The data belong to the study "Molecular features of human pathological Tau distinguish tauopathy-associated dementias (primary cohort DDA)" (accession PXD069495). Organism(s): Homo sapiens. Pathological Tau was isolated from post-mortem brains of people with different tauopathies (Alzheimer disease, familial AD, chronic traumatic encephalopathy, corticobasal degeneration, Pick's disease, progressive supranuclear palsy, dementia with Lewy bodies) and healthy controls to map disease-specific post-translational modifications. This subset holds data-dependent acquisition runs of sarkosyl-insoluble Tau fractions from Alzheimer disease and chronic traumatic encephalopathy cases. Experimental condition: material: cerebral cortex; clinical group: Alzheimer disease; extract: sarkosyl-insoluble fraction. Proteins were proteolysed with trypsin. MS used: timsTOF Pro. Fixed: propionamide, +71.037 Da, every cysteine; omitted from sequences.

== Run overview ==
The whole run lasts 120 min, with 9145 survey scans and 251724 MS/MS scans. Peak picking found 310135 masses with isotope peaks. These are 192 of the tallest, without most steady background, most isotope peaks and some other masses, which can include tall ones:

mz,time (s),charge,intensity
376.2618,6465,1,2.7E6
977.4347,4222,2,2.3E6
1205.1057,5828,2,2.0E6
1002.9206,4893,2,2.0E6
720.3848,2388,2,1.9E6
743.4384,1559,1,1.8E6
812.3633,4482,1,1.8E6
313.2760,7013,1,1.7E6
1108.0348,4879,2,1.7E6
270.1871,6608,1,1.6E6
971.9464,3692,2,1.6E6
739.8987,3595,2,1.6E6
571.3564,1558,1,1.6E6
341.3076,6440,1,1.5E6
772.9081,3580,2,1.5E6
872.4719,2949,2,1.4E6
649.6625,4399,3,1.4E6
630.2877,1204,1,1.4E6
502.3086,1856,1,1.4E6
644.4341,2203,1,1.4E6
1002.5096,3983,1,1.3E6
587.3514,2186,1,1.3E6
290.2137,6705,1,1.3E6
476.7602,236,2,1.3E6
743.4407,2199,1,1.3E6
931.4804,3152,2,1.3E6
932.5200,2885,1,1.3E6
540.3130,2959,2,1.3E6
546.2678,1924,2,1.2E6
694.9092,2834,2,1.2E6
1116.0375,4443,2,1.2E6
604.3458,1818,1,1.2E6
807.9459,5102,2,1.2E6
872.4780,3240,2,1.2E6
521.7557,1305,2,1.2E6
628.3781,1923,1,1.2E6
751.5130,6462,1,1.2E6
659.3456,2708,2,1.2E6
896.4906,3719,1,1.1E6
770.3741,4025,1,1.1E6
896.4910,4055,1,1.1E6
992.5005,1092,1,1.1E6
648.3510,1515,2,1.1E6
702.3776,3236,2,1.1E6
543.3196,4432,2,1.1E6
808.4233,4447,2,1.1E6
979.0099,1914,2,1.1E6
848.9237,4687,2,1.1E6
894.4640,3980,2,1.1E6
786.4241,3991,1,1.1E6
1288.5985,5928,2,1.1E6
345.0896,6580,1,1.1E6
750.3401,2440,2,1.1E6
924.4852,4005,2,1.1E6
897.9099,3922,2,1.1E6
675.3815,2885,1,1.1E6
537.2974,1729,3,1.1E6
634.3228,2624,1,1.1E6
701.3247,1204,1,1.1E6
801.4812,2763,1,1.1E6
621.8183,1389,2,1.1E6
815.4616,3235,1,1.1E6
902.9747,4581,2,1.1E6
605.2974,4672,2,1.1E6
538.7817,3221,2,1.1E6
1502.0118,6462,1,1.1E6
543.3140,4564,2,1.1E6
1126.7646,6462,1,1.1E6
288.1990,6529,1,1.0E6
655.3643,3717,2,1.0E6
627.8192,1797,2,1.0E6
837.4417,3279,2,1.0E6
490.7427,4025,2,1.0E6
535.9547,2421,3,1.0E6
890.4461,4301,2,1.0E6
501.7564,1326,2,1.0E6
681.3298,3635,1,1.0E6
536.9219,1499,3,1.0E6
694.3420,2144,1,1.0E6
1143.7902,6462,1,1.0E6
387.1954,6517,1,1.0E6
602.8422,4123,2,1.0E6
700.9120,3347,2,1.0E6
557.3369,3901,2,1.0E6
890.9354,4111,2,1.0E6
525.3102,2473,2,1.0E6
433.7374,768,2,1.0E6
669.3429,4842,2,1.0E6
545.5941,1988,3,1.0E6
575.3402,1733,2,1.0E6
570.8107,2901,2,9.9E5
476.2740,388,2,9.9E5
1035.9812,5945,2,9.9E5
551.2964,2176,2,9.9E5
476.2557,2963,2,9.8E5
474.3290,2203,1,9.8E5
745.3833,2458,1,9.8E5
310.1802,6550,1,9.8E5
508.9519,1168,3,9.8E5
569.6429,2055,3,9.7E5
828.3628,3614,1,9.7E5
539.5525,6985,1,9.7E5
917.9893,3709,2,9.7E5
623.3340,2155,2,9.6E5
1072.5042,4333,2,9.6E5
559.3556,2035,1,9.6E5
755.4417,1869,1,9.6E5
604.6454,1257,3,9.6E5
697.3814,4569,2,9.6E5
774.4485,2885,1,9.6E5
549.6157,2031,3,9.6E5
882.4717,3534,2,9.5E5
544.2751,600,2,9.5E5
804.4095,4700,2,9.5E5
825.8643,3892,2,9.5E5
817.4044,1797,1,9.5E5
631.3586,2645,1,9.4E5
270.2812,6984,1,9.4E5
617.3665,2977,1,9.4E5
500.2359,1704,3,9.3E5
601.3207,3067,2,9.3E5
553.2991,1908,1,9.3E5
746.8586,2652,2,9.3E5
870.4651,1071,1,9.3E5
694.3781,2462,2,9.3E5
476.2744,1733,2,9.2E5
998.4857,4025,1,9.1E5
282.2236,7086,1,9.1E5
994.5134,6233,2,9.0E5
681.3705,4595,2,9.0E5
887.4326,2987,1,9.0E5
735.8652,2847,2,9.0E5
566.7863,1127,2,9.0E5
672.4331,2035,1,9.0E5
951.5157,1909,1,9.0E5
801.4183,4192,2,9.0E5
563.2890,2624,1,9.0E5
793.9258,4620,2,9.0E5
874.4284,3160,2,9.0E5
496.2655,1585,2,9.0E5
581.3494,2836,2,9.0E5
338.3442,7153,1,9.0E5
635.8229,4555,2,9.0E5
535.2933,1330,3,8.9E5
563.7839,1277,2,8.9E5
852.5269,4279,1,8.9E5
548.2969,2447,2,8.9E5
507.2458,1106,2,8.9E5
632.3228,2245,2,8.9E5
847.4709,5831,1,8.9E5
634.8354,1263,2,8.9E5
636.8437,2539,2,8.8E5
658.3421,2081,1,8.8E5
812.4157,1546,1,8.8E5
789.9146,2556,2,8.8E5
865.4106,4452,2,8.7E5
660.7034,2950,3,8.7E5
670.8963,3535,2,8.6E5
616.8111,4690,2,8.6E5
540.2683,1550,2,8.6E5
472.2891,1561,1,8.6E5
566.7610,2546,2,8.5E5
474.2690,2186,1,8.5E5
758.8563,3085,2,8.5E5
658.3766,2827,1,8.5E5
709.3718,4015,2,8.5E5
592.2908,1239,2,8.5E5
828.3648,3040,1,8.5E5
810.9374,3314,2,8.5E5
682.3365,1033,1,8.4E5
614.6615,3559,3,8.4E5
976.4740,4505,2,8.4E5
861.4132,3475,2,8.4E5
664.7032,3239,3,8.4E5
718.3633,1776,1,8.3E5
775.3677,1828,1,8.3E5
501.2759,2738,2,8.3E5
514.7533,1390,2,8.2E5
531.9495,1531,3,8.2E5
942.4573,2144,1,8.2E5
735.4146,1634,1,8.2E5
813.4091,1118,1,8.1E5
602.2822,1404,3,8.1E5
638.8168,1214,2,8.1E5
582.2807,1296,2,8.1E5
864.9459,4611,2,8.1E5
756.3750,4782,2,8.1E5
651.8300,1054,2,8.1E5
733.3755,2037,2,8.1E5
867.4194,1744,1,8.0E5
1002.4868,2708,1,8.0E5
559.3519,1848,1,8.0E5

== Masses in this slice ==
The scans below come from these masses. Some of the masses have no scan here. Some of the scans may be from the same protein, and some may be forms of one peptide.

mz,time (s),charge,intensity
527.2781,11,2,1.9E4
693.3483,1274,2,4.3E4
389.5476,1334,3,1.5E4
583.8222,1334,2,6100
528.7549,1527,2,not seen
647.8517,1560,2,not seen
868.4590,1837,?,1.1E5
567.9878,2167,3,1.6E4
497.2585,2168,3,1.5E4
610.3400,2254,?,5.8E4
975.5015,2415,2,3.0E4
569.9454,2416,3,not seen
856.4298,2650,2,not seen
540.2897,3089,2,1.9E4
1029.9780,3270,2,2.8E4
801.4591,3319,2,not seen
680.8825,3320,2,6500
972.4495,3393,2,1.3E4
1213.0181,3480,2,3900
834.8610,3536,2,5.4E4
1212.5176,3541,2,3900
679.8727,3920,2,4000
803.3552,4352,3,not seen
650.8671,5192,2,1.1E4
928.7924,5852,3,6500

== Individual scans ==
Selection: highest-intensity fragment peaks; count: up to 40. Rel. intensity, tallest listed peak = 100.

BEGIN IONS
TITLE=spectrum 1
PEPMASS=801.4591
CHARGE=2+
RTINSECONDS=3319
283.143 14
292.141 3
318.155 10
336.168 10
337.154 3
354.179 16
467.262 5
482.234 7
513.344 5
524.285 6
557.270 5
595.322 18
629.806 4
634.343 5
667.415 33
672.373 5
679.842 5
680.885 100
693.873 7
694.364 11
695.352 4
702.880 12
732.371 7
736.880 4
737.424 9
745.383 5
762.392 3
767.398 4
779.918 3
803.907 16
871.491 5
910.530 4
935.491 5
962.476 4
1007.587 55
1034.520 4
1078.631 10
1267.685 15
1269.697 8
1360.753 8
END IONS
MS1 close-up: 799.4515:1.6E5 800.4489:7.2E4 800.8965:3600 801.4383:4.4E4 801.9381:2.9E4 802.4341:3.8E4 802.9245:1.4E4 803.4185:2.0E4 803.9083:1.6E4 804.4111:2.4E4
Candidate: GAIPGQAPGSVPGPGLVK
Chance of being right: 90%
Peaks accounted for: y5 = 513.344, y7 = 667.415, y10 = 910.530, y11 = 1007.587, y12 = 1078.631, y15 = 1360.753, y15 2+ = 680.885, y16 2+ = 737.424, b6 = 524.285, b7 = 595.322, b11 = 935.491, y15-NH3 2+ = 672.373, b9-NH3 = 732.371, PGQ internal = 283.143, PGQA internal = 354.179

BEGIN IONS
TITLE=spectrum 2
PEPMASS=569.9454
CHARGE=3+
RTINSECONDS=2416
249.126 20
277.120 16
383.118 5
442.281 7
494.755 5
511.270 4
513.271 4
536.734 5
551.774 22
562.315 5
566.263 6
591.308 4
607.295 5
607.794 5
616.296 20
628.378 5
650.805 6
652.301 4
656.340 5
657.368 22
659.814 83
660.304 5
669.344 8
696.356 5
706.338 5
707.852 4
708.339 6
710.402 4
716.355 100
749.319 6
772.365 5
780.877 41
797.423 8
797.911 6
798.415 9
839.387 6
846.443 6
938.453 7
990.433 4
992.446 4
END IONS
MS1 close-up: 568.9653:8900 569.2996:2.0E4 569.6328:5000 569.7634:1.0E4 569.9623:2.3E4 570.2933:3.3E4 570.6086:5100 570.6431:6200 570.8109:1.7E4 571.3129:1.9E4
Candidate: FELSENCSERPGLR
Chance of being right: 99%
Peaks accounted for: y4 = 442.281, y8 2+ = 494.755, y9 2+ = 551.774, y10 2+ = 616.296, y11 2+ = 659.814, y12 2+ = 716.355, y13 2+ = 780.877, b2 = 277.120, y6-NH3 = 710.402, y7-NH3 = 797.423, y10-H2O 2+ = 607.295, y11-H2O 2+ = 650.805, y13-NH3 2+ = 772.365, a2 = 249.126, y10-H2O 2+ iso1 = 607.794

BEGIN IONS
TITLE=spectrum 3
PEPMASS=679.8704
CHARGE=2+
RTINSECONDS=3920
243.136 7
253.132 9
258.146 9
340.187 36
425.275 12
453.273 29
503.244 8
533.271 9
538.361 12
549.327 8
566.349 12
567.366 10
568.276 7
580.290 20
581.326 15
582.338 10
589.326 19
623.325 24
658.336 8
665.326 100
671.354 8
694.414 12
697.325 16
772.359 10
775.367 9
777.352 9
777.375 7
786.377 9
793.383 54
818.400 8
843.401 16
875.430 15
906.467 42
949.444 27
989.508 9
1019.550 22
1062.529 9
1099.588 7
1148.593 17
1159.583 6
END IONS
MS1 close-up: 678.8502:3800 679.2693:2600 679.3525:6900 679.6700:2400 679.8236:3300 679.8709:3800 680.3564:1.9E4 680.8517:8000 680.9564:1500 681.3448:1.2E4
Candidate: LPELLQPYTER
Chance of being right: 99%
Peaks accounted for: y4 = 568.276, y5 = 665.326, y6 = 793.383, y7 = 906.467, y8 = 1019.550, y9 = 1148.593, y10 2+ = 623.325, b3 = 340.187, b4 = 453.273, b5 = 566.349, b6 = 694.414, y6-H2O = 775.367, a4 = 425.275, a5 = 538.361, precursor-NH3 2+ = 671.354, EL internal = 243.136, PELLQ internal = 581.326

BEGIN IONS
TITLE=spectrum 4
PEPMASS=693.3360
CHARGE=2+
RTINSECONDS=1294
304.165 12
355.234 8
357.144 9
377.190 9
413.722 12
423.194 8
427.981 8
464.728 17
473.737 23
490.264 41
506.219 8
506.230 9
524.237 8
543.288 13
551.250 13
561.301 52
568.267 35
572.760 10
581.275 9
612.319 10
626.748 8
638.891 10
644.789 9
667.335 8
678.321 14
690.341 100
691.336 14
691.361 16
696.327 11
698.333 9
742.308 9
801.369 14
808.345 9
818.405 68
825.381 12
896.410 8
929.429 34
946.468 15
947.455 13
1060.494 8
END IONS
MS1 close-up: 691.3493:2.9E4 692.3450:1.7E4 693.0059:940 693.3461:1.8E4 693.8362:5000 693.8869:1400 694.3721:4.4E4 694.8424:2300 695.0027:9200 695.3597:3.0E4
Candidate: (-18.01)-ELTNQQEASVER
Chance of being right: 70%
Peaks accounted for: y2 = 304.165, y4 = 490.264, y5 = 561.301, y6 = 690.341, y7 = 818.405, y8 = 946.468, y8 2+ = 473.737, y9 = 1060.494, y10 2+ = 581.275, b5 = 568.267, b6 = 696.327, b7 = 825.381, b8 = 896.410, y5-H2O = 543.288, y7-NH3 = 801.369, y8-NH3 = 929.429, y8-H2O 2+ = 464.728, y10-NH3 2+ = 572.760, b4-NH3 = 423.194, b5-NH3 = 551.250, b6-H2O = 678.321, b7-NH3 = 808.345

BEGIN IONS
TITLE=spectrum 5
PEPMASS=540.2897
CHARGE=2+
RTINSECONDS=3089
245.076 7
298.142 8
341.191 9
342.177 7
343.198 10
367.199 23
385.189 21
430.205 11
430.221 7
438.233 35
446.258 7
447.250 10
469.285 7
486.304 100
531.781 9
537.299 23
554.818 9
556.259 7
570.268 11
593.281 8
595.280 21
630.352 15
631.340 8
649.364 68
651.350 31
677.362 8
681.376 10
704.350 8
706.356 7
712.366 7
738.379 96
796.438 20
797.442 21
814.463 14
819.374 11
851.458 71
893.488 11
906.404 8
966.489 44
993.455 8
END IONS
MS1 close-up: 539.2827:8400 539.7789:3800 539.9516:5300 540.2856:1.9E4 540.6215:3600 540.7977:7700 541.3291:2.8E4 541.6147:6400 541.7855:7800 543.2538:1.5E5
Candidate: LDLSNVAGYK
Chance of being right: 99%
Peaks accounted for: y3 = 367.199, y4 = 438.233, y5 = 537.299, y6 = 651.350, y7 = 738.379, y8 = 851.458, y9 = 966.489, precursor-NH3 2+ = 531.781, NVAG internal = 342.177

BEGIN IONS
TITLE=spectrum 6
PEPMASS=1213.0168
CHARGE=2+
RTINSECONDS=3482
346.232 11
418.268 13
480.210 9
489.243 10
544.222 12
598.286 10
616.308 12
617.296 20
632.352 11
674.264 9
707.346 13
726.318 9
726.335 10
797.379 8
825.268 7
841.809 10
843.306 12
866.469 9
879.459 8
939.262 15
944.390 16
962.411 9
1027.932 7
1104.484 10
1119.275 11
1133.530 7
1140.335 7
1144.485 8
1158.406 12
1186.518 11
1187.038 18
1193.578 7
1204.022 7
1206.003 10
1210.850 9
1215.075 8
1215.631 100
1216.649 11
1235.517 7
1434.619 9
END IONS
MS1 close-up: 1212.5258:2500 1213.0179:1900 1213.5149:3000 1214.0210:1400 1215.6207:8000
Candidate: ETVGDLEAMN(+0.98)EM(+15.99)NDELQENAR
Chance of being right: 25%
Alternative assignments: ETVGDLEAM(+15.99)N(+0.98)EMNDELQENAR [15%]; ETVGDLEAMNEM(+15.99)NDELQENAR selected as M+1 [10%]
Peaks accounted for (best match): y4 = 489.243, y5 = 617.296, y10 = 1235.517, y16 2+ = 962.411, y11-NH3 2+ = 674.264, b7-H2O = 726.335, b8-H2O = 797.379, precursor-H2O 2+ = 1204.022

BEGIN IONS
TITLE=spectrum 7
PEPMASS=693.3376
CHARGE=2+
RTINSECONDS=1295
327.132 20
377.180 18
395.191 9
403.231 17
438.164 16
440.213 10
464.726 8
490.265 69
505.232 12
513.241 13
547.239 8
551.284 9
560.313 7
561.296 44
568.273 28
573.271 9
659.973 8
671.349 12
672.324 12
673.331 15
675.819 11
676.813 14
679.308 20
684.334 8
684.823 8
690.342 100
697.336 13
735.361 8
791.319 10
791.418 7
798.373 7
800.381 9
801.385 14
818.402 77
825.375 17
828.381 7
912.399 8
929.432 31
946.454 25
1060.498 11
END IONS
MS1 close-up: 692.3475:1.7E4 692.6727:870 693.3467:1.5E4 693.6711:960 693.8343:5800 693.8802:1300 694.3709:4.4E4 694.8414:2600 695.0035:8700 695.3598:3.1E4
Candidate: (-18.01)-ELTNQQEASVER
Chance of being right: 75%
Peaks accounted for: y3 = 403.231, y4 = 490.265, y5 = 561.296, y6 = 690.342, y7 = 818.402, y8 = 946.454, y9 = 1060.498, b4 = 440.213, b5 = 568.273, b7 = 825.375, y6-H2O = 672.324, y7-H2O = 800.381, y7-NH3 = 801.385, y8-NH3 = 929.432, y8-H2O 2+ = 464.726, b6-NH3 = 679.308, precursor-H2O 2+ = 684.334, precursor-NH3 2+ = 684.823

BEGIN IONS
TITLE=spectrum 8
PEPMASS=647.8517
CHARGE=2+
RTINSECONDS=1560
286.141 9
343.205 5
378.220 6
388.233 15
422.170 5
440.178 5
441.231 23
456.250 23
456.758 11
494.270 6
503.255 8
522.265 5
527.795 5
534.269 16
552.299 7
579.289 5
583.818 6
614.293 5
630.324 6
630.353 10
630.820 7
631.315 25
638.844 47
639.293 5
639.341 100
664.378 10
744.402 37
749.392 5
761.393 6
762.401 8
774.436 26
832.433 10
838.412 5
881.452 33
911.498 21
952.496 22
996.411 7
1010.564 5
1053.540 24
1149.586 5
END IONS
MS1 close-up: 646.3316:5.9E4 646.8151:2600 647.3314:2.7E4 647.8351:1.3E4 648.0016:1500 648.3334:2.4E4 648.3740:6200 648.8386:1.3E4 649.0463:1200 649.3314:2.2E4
Candidate: QLTAHLQDVNR
Chance of being right: 99%
Peaks accounted for: y3 = 388.233, y4 = 503.255, y5 = 631.315, y6 = 744.402, y7 = 881.452, y7 2+ = 441.231, y8 = 952.496, y9 = 1053.540, y10 2+ = 583.818, b6 = 664.378, y5-NH3 = 614.293, y10-NH3 = 1149.586, b5-NH3 = 534.269, b7-H2O = 774.436, precursor-H2O 2+ = 638.844, precursor-NH3 2+ = 639.341
Probable second peptide in the scan: EGVVHGVATVAEK [z=2] - b3 = 286.141, b5 = 522.265, b6 = 579.289, b8 = 749.392, y9 = 911.498, y10 = 1010.564

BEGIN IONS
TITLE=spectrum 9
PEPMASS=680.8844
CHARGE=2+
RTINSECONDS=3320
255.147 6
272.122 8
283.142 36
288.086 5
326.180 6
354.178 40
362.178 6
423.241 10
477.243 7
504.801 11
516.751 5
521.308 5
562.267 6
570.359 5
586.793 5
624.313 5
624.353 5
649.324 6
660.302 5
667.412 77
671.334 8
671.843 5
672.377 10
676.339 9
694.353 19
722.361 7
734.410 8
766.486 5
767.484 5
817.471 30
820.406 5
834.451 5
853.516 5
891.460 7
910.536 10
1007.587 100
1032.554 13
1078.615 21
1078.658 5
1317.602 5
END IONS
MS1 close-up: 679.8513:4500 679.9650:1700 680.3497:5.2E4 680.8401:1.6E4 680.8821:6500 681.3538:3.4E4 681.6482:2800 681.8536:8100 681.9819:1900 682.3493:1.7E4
Compared with scan 1, this peptide measures about 241.15 Da lighter. The peaks in common include scan 1's y7, y10, y11 and y12. Shifted by that mass: that scan's b6 to 283.142 (b3 here), b7 to 354.178 (b4 here), b11 to 694.353 (b8 here).
Candidate: PGQAPGSVPGPGLVK
Chance of being right: 99%
Peaks accounted for: y6 = 570.359, y7 = 667.412, y8 = 766.486, y9 = 853.516, y10 = 910.536, y11 = 1007.587, y12 = 1078.615, b3 = 283.142, b4 = 354.178, b8 = 694.353, b8-H2O = 676.339, a3 = 255.147, a4 = 326.180, precursor-NH3 2+ = 672.377, PGPGLV internal = 521.308

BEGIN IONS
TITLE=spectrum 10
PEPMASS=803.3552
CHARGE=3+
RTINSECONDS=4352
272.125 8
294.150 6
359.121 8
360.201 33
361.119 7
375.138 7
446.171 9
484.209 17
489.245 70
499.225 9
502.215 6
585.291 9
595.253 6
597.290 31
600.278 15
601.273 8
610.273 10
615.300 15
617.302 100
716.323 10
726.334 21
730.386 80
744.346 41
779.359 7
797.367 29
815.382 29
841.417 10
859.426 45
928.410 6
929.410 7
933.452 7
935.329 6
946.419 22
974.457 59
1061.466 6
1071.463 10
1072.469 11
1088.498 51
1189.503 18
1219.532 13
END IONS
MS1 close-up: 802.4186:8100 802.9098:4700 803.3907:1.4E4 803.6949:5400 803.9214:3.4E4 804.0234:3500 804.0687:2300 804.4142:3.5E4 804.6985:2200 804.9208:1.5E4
Candidate: ETVGDLEAMNEMNDELQENAR
Chance of being right: 99%
Peaks accounted for: y3 = 360.201, y4 = 489.245, y5 = 617.302, y6 = 730.386, y7 = 859.426, y8 = 974.457, y9 = 1088.498, y10 = 1219.532, y10 2+ = 610.273, b5 = 502.215, b6 = 615.300, b7 = 744.346, b8 = 815.382, b9 = 946.419, b11 = 1189.503, y5-NH3 = 600.278, y7-H2O = 841.417, y9-NH3 = 1071.463, y10-H2O 2+ = 601.273, b5-H2O = 484.209, b6-H2O = 597.290, b7-H2O = 726.334, b8-H2O = 797.367, b9-H2O = 928.410, VGD internal = 272.125, NDE internal = 359.121, MND internal = 361.119, EAMN internal = 446.171, y9-NH3 iso1 = 1072.469

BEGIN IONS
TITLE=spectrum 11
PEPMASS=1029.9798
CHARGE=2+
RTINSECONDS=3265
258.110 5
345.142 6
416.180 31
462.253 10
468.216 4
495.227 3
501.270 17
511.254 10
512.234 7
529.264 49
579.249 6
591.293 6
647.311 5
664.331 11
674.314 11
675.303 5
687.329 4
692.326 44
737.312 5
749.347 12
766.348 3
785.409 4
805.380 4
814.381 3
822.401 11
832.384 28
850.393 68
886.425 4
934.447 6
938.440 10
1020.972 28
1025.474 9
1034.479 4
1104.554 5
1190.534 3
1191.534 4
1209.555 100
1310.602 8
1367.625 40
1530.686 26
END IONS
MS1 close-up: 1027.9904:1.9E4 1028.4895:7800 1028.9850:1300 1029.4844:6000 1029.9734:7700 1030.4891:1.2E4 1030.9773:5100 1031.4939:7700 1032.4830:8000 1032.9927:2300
Candidate: ASEQIYGTPSSSPYECLR
Chance of being right: 99%
Peaks accounted for: y3 = 462.253, y4 = 591.293, y7 = 938.440, y8 = 1025.474, y10 = 1209.555, y11 = 1310.602, y12 = 1367.625, y13 = 1530.686, y14 2+ = 822.401, y15 2+ = 886.425, b4 = 416.180, b5 = 529.264, b6 = 692.326, b7 = 749.347, b8 = 850.393, b10 = 1034.479, b5-H2O = 511.254, b5-NH3 = 512.234, b6-H2O = 674.314, b6-NH3 = 675.303, b8-H2O = 832.384, b12-H2O = 1190.534, b12-NH3 = 1191.534, a5 = 501.270, a6 = 664.331, precursor-H2O 2+ = 1020.972, EQ internal = 258.110, SEQ internal = 345.142

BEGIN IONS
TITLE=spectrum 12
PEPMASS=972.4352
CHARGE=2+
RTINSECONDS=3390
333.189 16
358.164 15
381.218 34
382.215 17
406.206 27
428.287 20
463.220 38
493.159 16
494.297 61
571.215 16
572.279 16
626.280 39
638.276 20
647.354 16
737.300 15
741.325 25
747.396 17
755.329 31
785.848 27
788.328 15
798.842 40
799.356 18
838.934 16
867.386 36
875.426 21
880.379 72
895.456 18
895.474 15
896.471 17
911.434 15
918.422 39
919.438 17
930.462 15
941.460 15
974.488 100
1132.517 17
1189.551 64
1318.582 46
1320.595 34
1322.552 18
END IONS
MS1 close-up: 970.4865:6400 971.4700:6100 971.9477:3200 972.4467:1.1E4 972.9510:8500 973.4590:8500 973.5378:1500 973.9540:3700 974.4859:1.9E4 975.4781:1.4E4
Candidate: ALYDYEGQEHDELSFK
Chance of being right: 99%
Peaks accounted for: y3 = 381.218, y4 = 494.297, y7 = 875.426, y9 = 1132.517, y10 = 1189.551, y11 = 1318.582, y12 2+ = 741.325, y13 2+ = 798.842, y14 2+ = 880.379, b4 = 463.220, b5 = 626.280, b6 = 755.329, b6-H2O = 737.300

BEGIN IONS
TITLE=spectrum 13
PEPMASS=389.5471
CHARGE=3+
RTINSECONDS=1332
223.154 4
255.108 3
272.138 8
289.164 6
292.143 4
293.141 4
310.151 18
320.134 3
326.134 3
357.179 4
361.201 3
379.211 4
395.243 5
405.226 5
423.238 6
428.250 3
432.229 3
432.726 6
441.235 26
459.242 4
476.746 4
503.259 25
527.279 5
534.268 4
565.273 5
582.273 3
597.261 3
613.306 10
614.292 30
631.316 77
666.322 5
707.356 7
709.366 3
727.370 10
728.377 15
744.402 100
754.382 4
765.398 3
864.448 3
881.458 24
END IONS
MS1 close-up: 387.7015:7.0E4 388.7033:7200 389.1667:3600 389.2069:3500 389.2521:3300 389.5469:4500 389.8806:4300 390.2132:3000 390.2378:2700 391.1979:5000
Compared with scan 8, the neutral mass is about 128.07 Da lighter. Shared peaks include scan 8's y4, y5, y6, y7 and y7 2+.
Candidate: LTAHLQDVNR
Chance of being right: 99%
Peaks accounted for: y2 = 289.164, y4 = 503.259, y5 = 631.316, y6 = 744.402, y7 = 881.458, y7 2+ = 441.235, y8 2+ = 476.746, y9 2+ = 527.279, b4 = 423.238, y2-NH3 = 272.138, y5-H2O = 613.306, y5-NH3 = 614.292, y6-NH3 = 727.370, y7-NH3 = 864.448, y7-H2O 2+ = 432.229, y7-NH3 2+ = 432.726, b4-H2O = 405.226, a4 = 395.243, TAH-H2O internal = 292.143, TAH internal = 310.151, LQD internal = 357.179, HLQ internal = 379.211

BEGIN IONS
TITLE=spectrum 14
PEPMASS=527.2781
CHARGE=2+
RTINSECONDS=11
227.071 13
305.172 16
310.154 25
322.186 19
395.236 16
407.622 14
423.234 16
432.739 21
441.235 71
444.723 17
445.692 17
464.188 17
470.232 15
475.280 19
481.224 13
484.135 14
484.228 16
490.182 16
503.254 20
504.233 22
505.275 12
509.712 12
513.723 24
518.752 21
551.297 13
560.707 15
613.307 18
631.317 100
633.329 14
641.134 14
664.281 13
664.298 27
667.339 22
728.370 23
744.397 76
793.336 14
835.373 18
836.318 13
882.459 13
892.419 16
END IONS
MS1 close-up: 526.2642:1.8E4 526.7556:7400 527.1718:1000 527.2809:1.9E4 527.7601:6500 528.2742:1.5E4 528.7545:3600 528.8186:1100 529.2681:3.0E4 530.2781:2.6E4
Against scan 13, this peptide measures about 113.08 Da lighter. Recurring here: that scan's y4, y5, y6 and y7 2+. Moved by the same mass: that scan's b4 to 310.154 (b3 here).
Candidate: TAHLQDVNR
Chance of being right: 98%
Peaks accounted for: y4 = 503.254, y5 = 631.317, y6 = 744.397, y7 2+ = 441.235, b3 = 310.154, b4 = 423.234, b5 = 551.297, y5-H2O = 613.307, precursor-NH3 2+ = 518.752, AHL internal = 322.186

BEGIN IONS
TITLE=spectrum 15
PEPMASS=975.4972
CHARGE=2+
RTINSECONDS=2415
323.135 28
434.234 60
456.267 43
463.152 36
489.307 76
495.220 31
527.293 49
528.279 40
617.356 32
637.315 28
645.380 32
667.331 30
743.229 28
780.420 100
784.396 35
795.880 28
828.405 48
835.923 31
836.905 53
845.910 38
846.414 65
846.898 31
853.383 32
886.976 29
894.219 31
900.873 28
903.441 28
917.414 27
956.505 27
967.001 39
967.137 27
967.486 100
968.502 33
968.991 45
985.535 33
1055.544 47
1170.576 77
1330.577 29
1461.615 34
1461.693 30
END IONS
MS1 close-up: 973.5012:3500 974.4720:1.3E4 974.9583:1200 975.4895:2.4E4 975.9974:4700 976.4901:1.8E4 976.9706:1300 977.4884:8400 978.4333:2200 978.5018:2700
Candidate: RVEAAQETVADYQQTIK
Chance of being right: 90%
Peaks accounted for: y4 = 489.307, y5 = 617.356, y6 = 780.420, b5 = 527.293, b7 = 784.396, b10 = 1055.544, b10 2+ = 528.279, b11 = 1170.576, b12 2+ = 667.331, b13 = 1461.693, b15 2+ = 845.910, b9-NH3 = 967.486, b15-H2O 2+ = 836.905, precursor-NH3 2+ = 967.001, b15 2+ iso1 = 846.414

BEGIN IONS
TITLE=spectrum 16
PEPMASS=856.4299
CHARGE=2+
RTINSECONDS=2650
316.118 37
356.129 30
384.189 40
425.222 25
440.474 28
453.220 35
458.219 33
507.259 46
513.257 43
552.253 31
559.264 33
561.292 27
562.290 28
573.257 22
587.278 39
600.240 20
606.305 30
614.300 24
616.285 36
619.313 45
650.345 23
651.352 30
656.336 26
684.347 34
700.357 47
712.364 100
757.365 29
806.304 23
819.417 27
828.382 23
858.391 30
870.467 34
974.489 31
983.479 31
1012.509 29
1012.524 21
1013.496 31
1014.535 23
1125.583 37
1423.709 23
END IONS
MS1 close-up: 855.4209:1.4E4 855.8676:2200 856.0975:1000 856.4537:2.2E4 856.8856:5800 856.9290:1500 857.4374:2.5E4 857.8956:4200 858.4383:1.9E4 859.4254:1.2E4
Candidate: SALEGEIGKDVSTSYR
Chance of being right: 90%
Peaks accounted for: y3 = 425.222, y6 = 712.364, y9 = 1012.509, y10 = 1125.583, y12 2+ = 656.336, b5 = 458.219, b6 = 587.278, b7 = 700.357, b8 = 757.365, y11-NH3 2+ = 619.313, b10-NH3 = 983.479

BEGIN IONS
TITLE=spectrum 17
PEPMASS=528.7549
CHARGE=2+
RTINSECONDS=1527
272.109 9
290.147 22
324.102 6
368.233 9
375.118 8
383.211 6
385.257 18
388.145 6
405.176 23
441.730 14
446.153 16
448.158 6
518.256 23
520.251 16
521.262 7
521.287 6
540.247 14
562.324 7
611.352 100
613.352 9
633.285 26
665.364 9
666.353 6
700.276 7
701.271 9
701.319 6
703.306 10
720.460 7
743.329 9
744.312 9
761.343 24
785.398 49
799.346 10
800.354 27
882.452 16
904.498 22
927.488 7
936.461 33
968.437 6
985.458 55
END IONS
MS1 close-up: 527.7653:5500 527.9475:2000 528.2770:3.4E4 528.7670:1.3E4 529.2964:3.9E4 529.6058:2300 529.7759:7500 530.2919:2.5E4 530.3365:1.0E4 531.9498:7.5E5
Candidate: CPCPEPLR
Chance of being right: 99%
Peaks accounted for: y3 = 385.257, y5 = 611.352, y6 = 785.398, y7 = 882.452, y7 2+ = 441.730, b2 = 272.109, b3 = 446.153, y3-NH3 = 368.233

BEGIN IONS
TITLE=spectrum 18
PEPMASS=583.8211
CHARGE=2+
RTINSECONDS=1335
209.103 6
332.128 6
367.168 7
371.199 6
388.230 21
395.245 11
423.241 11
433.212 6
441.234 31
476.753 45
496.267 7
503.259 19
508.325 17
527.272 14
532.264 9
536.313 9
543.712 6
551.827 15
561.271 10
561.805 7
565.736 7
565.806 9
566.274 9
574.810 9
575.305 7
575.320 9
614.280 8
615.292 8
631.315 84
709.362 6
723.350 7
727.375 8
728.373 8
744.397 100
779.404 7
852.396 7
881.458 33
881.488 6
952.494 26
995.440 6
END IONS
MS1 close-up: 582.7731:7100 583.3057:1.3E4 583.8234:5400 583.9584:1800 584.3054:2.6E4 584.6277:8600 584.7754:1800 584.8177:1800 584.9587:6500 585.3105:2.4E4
Same neutral mass as scan 13, in a different charge state and at about the same time. Shared peaks include scan 13's b4, y4, y5, y6, y7, y7 2+, y8 2+ and y9 2+.
Candidate: LTAHLQDVNR
Chance of being right: 99%
Peaks accounted for: y3 = 388.230, y4 = 503.259, y5 = 631.315, y6 = 744.397, y7 = 881.458, y7 2+ = 441.234, y8 = 952.494, y8 2+ = 476.753, y9 2+ = 527.272, b4 = 423.241, b5 = 536.313, b7 = 779.404, y3-NH3 = 371.199, y5-NH3 = 614.280, y6-NH3 = 727.375, a5 = 508.325, precursor-H2O 2+ = 574.810, precursor-NH3 2+ = 575.305, AH internal = 209.103

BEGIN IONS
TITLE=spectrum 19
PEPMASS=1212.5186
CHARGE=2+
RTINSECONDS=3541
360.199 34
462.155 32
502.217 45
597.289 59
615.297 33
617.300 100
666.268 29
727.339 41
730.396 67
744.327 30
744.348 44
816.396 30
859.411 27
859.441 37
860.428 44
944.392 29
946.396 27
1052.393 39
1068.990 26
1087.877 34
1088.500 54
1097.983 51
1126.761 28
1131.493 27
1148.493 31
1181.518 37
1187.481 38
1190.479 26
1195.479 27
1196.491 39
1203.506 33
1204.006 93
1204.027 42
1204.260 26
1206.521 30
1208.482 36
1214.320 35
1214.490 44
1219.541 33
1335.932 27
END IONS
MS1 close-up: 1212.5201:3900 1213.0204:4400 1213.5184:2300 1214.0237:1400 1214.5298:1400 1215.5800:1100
Compared with scan 10, the neutral mass is about 15.98 Da heavier. Recurring here: that scan's b6, b7, y3, y5, y6, y7, y9 and y10.
Candidate: ETVGDLEAM(+15.99)NEMNDELQENAR
Chance of being right: 90%
Peaks accounted for: y3 = 360.199, y5 = 617.300, y6 = 730.396, y7 = 859.441, y9 = 1088.500, y10 = 1219.541, b5 = 502.217, b6 = 615.297, b7 = 744.348, b6-H2O = 597.289, b9-H2O = 944.392, b11-H2O = 1187.481, precursor-H2O 2+ = 1203.506, precursor-NH3 2+ = 1204.006

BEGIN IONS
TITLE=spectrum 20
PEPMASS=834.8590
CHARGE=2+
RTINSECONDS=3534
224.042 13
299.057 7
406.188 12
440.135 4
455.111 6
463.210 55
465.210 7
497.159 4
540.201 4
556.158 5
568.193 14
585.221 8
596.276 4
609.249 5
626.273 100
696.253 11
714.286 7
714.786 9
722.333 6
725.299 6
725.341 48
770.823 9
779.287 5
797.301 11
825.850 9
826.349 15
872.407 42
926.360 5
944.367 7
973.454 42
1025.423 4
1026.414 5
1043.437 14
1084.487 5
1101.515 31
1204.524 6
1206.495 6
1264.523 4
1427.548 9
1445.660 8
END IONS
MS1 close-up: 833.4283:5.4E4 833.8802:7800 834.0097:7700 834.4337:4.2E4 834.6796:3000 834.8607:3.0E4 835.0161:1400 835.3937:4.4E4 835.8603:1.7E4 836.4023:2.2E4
Candidate: unknown

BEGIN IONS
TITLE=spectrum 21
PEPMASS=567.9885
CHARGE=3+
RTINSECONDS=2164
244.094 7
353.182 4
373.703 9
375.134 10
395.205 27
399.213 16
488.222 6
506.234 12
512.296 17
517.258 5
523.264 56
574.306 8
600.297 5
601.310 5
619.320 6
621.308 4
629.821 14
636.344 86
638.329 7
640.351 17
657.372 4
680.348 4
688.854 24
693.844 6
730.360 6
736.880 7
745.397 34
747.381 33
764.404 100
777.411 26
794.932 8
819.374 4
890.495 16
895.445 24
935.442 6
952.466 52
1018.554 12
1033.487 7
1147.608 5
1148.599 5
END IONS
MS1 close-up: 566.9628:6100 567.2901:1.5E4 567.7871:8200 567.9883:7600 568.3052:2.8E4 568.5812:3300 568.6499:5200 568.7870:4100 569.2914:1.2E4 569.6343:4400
Candidate: LVLTQEQLHQLHSR
Chance of being right: 99%
Peaks accounted for: y3 = 399.213, y4 = 512.296, y5 = 640.351, y6 = 777.411, y7 = 890.495, y8 = 1018.554, y9 = 1147.608, y9 2+ = 574.306, y10 2+ = 638.329, y11 2+ = 688.854, y12 2+ = 745.397, y13 2+ = 794.932, y10-NH3 2+ = 629.821, y11-NH3 2+ = 680.348, y12-NH3 2+ = 736.880

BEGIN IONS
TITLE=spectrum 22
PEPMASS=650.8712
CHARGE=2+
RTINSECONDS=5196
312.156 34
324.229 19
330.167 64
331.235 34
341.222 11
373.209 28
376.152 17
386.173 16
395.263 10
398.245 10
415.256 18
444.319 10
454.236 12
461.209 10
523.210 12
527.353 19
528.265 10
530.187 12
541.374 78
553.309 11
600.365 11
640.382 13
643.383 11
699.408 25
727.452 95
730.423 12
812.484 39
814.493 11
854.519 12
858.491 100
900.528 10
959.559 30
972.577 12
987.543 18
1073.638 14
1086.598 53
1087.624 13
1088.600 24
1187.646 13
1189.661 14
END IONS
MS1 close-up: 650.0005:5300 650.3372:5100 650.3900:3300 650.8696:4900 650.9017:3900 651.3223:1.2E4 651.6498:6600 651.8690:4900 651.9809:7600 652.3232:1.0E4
Candidate: LTDIMWPIIAK
Chance of being right: 99%
Peaks accounted for: y3 = 331.235, y4 = 444.319, y5 = 541.374, y6 = 727.452, y7 = 858.491, y9 = 1086.598, y10 = 1187.646, b3 = 330.167, b3-H2O = 312.156, PII internal = 324.229, PIIA internal = 395.263, TDIM internal = 461.209, IMWP internal = 528.265

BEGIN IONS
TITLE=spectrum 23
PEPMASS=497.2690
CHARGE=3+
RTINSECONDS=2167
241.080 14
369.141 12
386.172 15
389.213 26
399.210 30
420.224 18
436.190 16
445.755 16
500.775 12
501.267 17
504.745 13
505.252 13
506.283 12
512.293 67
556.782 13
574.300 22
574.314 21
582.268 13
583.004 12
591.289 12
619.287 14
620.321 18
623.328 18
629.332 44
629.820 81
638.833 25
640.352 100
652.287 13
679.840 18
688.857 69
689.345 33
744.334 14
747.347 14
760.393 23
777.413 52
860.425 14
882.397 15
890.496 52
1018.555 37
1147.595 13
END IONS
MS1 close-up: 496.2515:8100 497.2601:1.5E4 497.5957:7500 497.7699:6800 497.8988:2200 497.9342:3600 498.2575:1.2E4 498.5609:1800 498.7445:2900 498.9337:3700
Against scan 21, this peptide measures about 212.16 Da lighter. The two peak together, so the shorter may have broken off the longer in the ion source. Recurring here: that scan's y4, y5, y6, y7, y8, y9, y9 2+ and y11 2+.
Candidate: LTQEQLHQLHSR
Chance of being right: 99%
Peaks accounted for: y3 = 399.210, y4 = 512.293, y5 = 640.352, y6 = 777.413, y6 2+ = 389.213, y7 = 890.496, y7 2+ = 445.755, y8 = 1018.555, y9 = 1147.595, y9 2+ = 574.300, y11 2+ = 688.857, y5-NH3 = 623.328, y6-NH3 = 760.393, y8-H2O 2+ = 500.775, y8-NH3 2+ = 501.267, y10-H2O 2+ = 629.332, y10-NH3 2+ = 629.820

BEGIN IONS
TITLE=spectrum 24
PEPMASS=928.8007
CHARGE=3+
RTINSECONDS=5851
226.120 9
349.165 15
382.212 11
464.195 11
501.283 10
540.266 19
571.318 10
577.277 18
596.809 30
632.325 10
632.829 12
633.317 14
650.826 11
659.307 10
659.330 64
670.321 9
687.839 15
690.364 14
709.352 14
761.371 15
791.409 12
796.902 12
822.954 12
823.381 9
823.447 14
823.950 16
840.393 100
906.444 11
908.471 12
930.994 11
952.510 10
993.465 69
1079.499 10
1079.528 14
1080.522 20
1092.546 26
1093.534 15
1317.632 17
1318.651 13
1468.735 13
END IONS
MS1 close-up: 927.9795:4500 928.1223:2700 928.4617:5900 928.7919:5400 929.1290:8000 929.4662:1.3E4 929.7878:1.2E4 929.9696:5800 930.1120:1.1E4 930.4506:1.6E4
Candidate: MPGTDAPGIPAALAFGPQVSDTLLDCR
Chance of being right: 99%
Peaks accounted for: y2 = 349.165, y3 = 464.195, y4 = 577.277, y5 = 690.364, y6 = 791.409, y7 = 906.444, y8 = 993.465, y9 = 1092.546, y11 = 1317.632, y11 2+ = 659.330, y12 2+ = 687.839, y13 2+ = 761.371, y14 2+ = 796.902, b9 = 840.393, b12 = 1079.528, y11-NH3 2+ = 650.826, y26-NH3 2+ = 1318.651, PQ internal = 226.120, GPQV internal = 382.212

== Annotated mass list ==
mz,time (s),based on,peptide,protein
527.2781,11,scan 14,TAHLQDVNR,DCTN1
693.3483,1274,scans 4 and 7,(-18.01)-ELTNQQEASVER (uncertain),"DCTN1, if the peptide is right"
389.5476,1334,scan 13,LTAHLQDVNR,DCTN1
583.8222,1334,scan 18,LTAHLQDVNR,DCTN1
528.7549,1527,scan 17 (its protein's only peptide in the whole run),CPCPEPLR,UBE2Z (rests on one peptide)
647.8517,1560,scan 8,QLTAHLQDVNR,DCTN1
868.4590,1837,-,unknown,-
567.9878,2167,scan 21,LVLTQEQLHQLHSR,DCTN1
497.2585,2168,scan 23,LTQEQLHQLHSR,DCTN1
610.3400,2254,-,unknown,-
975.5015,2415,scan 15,RVEAAQETVADYQQTIK,DCTN1
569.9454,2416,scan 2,FELSENCSERPGLR,DCTN1
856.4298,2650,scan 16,SALEGEIGKDVSTSYR,MAGI3
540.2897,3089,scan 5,LDLSNVAGYK,PACSIN2
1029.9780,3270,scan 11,ASEQIYGTPSSSPYECLR,DCTN1
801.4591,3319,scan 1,GAIPGQAPGSVPGPGLVK,DCTN1
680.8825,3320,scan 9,PGQAPGSVPGPGLVK,DCTN1
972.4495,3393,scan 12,ALYDYEGQEHDELSFK,PACSIN2
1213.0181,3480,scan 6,ETVGDLEAMN(+0.98)EM(+15.99)NDELQENAR (only a guess),"DCTN1, if the peptide is right"
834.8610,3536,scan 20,unknown,-
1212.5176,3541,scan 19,ETVGDLEAM(+15.99)NEMNDELQENAR,DCTN1
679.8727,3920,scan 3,LPELLQPYTER,COASY
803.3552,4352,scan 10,ETVGDLEAMNEMNDELQENAR,DCTN1
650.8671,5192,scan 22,LTDIMWPIIAK,COASY
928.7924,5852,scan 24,MPGTDAPGIPAALAFGPQVSDTLLDCR,DCTN1

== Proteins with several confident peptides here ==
- Scans 1, 2, 8, 9, 10, 11, 13, 14, 15, 18, 19, 21, 23 and 24: 12 peptides of Dynactin subunit 1 (DCTN1, Q14203). These scans cover residues 459-479, 502-518, 522-532, 630-643, 805-831, 873-890, 1071-1088 and 1262-1275 of its 1278 residues. Scans 4, 6 and 7 may belong here too.
- Scans 3 and 22: 2 peptides of Bifunctional coenzyme A synthase (COASY, Q13057). These scans cover residues 237-247 and 440-450 of its 564 residues.
- Scans 5 and 12: 2 peptides of Protein kinase C and casein kinase substrate in neurons protein 2 (PACSIN2, Q9UNF0). These scans cover residues 255-264 and 433-448 of its 486 residues.